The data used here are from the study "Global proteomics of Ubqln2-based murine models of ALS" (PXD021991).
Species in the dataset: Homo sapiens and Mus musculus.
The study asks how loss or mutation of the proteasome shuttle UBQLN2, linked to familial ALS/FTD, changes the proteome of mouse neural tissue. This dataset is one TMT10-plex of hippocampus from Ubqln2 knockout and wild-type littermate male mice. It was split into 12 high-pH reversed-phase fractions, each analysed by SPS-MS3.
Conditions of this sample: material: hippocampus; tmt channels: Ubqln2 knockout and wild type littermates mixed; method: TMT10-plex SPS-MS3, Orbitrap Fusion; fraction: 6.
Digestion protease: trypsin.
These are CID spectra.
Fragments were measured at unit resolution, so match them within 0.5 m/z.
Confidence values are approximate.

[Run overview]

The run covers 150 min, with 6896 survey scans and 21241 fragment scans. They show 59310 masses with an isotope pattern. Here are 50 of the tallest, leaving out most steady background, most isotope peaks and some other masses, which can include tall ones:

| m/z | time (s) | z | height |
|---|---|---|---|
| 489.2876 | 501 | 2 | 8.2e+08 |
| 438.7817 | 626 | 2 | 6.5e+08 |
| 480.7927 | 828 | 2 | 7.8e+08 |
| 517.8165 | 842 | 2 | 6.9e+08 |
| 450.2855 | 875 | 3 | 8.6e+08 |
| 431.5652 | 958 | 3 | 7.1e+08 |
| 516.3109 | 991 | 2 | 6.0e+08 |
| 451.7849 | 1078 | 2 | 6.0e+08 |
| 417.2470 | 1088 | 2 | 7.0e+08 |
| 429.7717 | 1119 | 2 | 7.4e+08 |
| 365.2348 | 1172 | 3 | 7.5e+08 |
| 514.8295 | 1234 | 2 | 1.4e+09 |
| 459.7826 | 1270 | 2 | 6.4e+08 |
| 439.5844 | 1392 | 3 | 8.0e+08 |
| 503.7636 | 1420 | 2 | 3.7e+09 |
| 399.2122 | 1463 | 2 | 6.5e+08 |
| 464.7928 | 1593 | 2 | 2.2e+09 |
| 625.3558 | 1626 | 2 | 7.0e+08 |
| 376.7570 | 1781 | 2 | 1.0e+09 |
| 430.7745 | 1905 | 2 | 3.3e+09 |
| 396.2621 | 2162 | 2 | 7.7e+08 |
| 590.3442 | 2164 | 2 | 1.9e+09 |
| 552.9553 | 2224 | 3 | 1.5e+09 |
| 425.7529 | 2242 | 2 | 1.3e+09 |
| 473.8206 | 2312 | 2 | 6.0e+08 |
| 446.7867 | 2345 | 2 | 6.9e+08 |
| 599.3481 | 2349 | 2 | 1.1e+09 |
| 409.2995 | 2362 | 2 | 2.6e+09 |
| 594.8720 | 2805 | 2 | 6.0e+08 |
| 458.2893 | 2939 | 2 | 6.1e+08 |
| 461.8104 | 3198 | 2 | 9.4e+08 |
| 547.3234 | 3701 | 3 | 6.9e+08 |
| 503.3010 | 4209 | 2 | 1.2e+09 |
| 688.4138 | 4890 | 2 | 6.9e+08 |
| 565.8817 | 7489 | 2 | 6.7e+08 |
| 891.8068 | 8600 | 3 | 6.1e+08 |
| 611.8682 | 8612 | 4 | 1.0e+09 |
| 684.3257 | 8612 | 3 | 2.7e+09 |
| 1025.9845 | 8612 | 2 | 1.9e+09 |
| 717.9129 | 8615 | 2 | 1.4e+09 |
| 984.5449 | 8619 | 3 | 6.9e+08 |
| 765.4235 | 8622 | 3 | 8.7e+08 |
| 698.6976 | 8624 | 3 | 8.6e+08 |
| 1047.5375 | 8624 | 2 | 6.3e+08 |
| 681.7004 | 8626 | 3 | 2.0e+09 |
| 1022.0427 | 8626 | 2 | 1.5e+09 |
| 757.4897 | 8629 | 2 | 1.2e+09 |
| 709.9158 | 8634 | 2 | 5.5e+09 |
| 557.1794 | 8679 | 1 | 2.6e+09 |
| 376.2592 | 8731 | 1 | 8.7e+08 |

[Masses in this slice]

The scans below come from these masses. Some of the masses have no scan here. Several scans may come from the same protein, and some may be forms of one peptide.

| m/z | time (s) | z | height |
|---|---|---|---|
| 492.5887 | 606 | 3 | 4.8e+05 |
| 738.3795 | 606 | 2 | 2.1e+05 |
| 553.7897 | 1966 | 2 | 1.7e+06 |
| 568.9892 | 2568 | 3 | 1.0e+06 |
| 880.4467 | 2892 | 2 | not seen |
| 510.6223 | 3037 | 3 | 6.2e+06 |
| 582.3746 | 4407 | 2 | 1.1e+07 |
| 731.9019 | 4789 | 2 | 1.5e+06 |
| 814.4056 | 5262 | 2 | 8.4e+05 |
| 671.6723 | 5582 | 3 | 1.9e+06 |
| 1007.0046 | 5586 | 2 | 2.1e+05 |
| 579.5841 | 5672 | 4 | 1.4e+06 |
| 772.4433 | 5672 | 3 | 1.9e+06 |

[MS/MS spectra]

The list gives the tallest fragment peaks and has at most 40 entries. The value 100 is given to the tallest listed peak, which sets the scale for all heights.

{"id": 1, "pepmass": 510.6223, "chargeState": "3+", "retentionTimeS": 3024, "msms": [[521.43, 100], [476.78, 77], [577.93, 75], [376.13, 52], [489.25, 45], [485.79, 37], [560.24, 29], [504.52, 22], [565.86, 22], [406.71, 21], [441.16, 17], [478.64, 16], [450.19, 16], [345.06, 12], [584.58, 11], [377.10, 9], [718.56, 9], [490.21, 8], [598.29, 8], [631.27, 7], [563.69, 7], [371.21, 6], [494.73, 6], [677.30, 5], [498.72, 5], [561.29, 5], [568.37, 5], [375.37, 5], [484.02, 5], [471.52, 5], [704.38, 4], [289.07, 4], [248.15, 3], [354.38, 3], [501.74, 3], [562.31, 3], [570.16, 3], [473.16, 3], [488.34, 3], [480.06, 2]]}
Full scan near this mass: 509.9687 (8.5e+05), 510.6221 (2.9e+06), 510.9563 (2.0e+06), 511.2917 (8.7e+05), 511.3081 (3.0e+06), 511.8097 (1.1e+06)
Peak labels: 521.43 b9++, 476.78 b8-H2O++, 577.93 b10++, 376.13 y1, 489.25 y2, 485.79 b8++, 560.24 y3, 504.52 precursor-H2O+++, 406.71 b6++, 441.16 b7-H2O++, 450.19 b7++, 377.10 y1 13C, 490.21 y2 13C, 631.27 y4, 371.21 b5++, 561.29 y3 13C, 248.15 b3++
Ranking:
- [TMT6plex]-GHADMASAALK[TMT6plex], probability 0.99

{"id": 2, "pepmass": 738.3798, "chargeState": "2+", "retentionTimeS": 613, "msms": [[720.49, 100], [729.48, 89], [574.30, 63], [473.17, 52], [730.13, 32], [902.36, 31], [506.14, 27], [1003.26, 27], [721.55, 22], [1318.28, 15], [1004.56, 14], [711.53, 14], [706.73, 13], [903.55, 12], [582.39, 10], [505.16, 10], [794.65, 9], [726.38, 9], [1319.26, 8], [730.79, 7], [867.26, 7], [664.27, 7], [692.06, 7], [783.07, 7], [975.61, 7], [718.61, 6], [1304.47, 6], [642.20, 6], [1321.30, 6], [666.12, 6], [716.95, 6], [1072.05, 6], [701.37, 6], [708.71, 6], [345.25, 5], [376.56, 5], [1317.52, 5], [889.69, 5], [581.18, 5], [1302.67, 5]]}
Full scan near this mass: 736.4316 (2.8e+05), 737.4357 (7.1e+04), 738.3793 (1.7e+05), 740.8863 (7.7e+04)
Peak labels: 729.48 precursor-H2O++, 574.30 b3, 473.17 y2, 730.13 precursor-NH3++, 902.36 y6, 1003.26 b7, 903.55 y6 13C, 701.37 y4, 345.25 b1
Ranking:
- [TMT6plex]-DNDSNNNPK[TMT6plex], probability 0.99

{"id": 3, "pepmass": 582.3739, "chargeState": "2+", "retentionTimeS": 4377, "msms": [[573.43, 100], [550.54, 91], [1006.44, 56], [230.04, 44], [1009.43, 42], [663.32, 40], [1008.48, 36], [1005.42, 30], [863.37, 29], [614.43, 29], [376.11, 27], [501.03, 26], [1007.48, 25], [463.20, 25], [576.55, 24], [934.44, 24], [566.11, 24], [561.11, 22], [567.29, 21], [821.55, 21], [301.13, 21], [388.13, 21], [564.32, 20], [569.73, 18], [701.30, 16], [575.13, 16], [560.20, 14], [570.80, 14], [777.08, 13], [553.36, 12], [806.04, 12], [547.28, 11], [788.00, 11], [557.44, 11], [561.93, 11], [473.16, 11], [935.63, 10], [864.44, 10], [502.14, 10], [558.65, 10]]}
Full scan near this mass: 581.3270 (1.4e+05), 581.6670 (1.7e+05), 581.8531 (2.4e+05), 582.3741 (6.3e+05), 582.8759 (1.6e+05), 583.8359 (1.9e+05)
Peak labels: 573.43 precursor-H2O++, 550.54 y3, 663.32 y4, 863.37 y6, 614.43 b4, 376.11 y1, 501.03 b3, 463.20 y2, 301.13 b1, 388.13 b2, 701.30 b5, 473.16 a3, 864.44 y6 13C, 502.14 b3 13C
Ranking:
- [TMT6plex]-ASLLSSK[TMT6plex], probability 0.80

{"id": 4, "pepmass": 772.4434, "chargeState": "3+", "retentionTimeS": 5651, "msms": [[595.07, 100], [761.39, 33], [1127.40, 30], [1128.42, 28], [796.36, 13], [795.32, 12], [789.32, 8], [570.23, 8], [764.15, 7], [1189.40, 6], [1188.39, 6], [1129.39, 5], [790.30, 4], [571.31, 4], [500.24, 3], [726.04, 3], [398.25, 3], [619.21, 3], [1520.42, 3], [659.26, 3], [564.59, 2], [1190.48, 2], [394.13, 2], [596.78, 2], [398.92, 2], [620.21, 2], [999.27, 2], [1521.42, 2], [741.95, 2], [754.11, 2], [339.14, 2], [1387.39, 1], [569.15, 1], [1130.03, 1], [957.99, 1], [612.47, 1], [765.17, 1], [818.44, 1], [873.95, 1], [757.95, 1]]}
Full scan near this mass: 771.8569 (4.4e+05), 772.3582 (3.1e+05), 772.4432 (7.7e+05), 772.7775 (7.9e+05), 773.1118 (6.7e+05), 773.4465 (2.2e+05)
Peak labels: 595.07 y9++, 761.39 b13++, 1127.40 b9, 795.32 y5, 789.32 b6, 570.23 y3, 764.15 y12++, 1188.39 y9, 790.30 b6 13C, 571.31 y3 13C, 500.24 b8++, 398.25 y5++, 1520.42 b13, 659.26 y10++, 999.27 b8, 1521.42 b13 13C
Ranking:
- [TMT6plex]-TATGTQPLQPPQAPQPPK[TMT6plex], probability 0.90

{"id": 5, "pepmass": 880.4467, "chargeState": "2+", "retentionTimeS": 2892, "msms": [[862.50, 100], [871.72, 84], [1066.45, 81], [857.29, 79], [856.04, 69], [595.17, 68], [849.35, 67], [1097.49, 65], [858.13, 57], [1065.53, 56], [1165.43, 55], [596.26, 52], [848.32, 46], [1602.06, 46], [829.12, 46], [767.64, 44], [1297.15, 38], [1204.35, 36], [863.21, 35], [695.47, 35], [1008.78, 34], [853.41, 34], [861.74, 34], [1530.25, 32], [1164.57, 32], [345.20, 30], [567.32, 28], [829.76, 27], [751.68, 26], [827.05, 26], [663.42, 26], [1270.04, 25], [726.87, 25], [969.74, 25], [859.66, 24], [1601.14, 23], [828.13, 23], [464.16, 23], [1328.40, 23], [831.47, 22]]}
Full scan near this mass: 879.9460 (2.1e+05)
Peak labels: 1065.53 y8, 1008.78 b7 or y7, 1164.57 y9, 567.32 a3, 751.68 b5
Ranking:
- [TMT6plex]-EHVVGTRC[Carbamidomethyl]QQC[Carbamidomethyl]R via the M+1 peak, probability 0.30

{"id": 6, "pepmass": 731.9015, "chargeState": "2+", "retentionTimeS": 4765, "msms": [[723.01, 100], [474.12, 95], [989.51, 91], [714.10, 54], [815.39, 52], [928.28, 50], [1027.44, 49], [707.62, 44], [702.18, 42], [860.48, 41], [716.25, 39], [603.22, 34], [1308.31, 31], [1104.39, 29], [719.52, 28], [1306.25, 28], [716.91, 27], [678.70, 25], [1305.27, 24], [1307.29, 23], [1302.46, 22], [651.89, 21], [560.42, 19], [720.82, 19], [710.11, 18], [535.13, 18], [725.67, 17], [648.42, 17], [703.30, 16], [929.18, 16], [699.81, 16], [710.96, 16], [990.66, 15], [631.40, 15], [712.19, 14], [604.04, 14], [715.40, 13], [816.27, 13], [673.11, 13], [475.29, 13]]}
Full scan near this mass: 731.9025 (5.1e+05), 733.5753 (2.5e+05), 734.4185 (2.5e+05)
Peak labels: 723.01 precursor-H2O++, 474.12 b2, 989.51 y9, 815.39 b5, 928.28 b6, 1027.44 b7, 702.18 b4, 860.48 y8, 603.22 b3, 1104.39 y10, 535.13 y5, 648.42 y6, 703.30 b4 13C, 929.18 b6 13C, 990.66 y9 13C, 604.04 b3 13C, 816.27 b5 13C, 475.29 b2 13C
Ranking:
- [TMT6plex]-EDEVLLVSSSR, probability 0.99

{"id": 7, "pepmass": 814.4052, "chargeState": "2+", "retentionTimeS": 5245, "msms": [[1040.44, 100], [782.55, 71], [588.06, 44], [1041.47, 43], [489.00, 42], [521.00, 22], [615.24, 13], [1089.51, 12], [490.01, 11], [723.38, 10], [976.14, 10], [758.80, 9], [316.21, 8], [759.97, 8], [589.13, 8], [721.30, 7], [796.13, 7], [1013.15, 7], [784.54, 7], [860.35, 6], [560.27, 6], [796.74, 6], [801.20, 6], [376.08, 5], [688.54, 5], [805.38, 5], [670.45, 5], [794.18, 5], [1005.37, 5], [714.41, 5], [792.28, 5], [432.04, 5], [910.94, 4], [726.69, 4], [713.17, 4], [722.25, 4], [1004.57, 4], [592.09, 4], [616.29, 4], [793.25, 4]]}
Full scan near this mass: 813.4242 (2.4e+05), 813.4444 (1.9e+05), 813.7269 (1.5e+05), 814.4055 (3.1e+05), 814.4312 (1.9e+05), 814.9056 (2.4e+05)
Peak labels: 1040.44 y8, 588.06 b5, 1041.47 y8 13C, 489.00 b4, 521.00 y8++, 615.24 y4, 490.01 b4 13C, 589.13 b5 13C, 1013.15 b9, 376.08 y1, 805.38 precursor-H2O++, 432.04 b3, 616.29 y4 13C
Ranking:
- [Acetyl]-MEEGVPC[Carbamidomethyl]PAPAAK[TMT6plex], probability 0.90

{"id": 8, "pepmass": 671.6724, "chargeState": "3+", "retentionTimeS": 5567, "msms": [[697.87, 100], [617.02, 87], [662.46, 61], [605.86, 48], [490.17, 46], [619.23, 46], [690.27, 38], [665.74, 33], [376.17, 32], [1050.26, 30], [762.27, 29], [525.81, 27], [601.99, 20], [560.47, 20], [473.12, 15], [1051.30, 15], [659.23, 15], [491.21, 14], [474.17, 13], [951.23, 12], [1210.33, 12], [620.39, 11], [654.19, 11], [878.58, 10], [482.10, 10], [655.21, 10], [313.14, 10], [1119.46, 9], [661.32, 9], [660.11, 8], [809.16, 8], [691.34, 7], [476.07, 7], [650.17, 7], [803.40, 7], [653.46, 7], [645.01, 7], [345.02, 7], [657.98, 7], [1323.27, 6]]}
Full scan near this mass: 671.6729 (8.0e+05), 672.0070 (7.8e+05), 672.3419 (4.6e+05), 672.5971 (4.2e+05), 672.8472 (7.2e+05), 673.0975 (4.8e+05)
Peak labels: 697.87 b10++, 662.46 b9++, 605.86 b8++, 490.17 y2, 619.23 y3, 690.27 y4, 665.74 precursor-H2O+++, 376.17 y1, 1050.26 b7, 762.27 b11++, 525.81 b7++, 473.12 y6-H2O++ or y2-NH3, 1051.30 b7 13C, 659.23 b4, 491.21 y2 13C, 951.23 b6, 1210.33 b8, 620.39 y3 13C, 482.10 y6++, 660.11 b4 13C, 691.34 y4 13C, 476.07 b6++, 803.40 y5, 653.46 b9-H2O++
Ranking:
- [TMT6plex]-NDEAEYVC[Carbamidomethyl]IAENK[TMT6plex], probability 0.99

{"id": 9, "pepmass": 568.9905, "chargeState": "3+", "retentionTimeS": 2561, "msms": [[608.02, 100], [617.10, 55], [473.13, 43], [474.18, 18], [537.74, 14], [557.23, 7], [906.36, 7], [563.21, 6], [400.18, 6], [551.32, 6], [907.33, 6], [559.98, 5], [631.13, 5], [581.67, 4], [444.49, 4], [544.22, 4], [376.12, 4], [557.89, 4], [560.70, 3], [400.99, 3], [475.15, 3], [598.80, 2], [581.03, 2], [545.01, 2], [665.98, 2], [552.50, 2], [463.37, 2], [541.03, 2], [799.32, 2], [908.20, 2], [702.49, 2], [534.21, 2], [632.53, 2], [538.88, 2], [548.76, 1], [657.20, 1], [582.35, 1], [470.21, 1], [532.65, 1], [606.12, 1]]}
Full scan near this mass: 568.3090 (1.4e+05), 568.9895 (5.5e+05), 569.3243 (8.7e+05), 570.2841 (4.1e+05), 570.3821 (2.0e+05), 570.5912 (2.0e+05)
Peak labels: 608.02 b12-H2O++, 617.10 b12++, 473.13 y2, 474.18 y2 13C, 537.74 b10++, 906.36 b8, 400.18 y6++, 544.22 y3, 376.12 y1
Ranking:
- [TMT6plex]-GVTASSSSPASAPK[TMT6plex], probability 0.99

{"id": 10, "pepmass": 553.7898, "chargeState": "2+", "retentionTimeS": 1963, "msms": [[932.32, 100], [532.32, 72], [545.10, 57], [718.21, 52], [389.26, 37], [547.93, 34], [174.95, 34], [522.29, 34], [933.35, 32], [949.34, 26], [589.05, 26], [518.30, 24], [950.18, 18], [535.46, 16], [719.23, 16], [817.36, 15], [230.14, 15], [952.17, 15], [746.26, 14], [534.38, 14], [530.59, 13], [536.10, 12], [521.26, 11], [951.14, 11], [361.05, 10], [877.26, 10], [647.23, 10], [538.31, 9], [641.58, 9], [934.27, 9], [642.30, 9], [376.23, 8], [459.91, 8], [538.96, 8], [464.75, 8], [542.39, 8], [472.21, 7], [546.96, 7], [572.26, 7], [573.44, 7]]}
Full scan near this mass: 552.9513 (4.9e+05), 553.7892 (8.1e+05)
Peak labels: 932.32 b6, 545.10 precursor-H2O++, 718.21 b4, 389.26 y3, 174.95 y1, 933.35 b6 13C, 589.05 b3, 719.23 b4 13C, 817.36 b5, 746.26 y6, 361.05 b1, 647.23 y5, 572.26 b3-NH3
Ranking:
- [TMT6plex]-MVEEVDR, probability 0.99

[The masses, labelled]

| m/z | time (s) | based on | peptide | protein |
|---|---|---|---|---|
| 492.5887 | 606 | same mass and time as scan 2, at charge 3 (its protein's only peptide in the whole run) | [TMT6plex]-DNDSNNNPK[TMT6plex] | Fndc4 (rests on one peptide) |
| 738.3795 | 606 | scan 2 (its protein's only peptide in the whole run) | [TMT6plex]-DNDSNNNPK[TMT6plex] | Fndc4 (rests on one peptide) |
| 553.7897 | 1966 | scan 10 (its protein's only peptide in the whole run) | [TMT6plex]-MVEEVDR | Pald1 (rests on one peptide) |
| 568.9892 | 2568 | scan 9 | [TMT6plex]-GVTASSSSPASAPK[TMT6plex] | Ncam1 |
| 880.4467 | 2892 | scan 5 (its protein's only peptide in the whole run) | [TMT6plex]-EHVVGTRC[Carbamidomethyl]QQC[Carbamidomethyl]R via the M+1 peak (only a guess) | Lamb2, if the peptide is right (rests on one peptide) |
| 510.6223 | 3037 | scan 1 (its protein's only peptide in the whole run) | [TMT6plex]-GHADMASAALK[TMT6plex] | Gde1 (rests on one peptide) |
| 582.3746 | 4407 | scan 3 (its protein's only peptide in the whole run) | [TMT6plex]-ASLLSSK[TMT6plex] (uncertain) | Dnajc13, if the peptide is right (rests on one peptide) |
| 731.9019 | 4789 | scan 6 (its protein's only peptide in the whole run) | [TMT6plex]-EDEVLLVSSSR | Nudt4 (or a close relative) (rests on one peptide) |
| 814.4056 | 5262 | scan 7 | [Acetyl]-MEEGVPC[Carbamidomethyl]PAPAAK[TMT6plex] | Rabgap1l (or a close relative) |
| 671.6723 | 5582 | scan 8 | [TMT6plex]-NDEAEYVC[Carbamidomethyl]IAENK[TMT6plex] | Ncam1 |
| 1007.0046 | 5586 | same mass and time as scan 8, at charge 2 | [TMT6plex]-NDEAEYVC[Carbamidomethyl]IAENK[TMT6plex] | Ncam1 |
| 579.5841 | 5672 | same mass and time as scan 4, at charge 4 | [TMT6plex]-TATGTQPLQPPQAPQPPK[TMT6plex] | Rabgap1l |
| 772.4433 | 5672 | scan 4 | [TMT6plex]-TATGTQPLQPPQAPQPPK[TMT6plex] | Rabgap1l |

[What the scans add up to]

- Scans 4 and 7: 2 peptides of Isoform 3 of Rab GTPase-activating protein 1-like (Rabgap1l, A6H6A9-3). These scans cover residues 1-13 and 350-367 of its 370 residues. 1 of the peptides could also come from a close relative.
- Scans 8 and 9: 2 peptides of Neural cell adhesion molecule 1 (Ncam1, P13595). These scans cover residues 281-293 and 880-893 of its 1115 residues.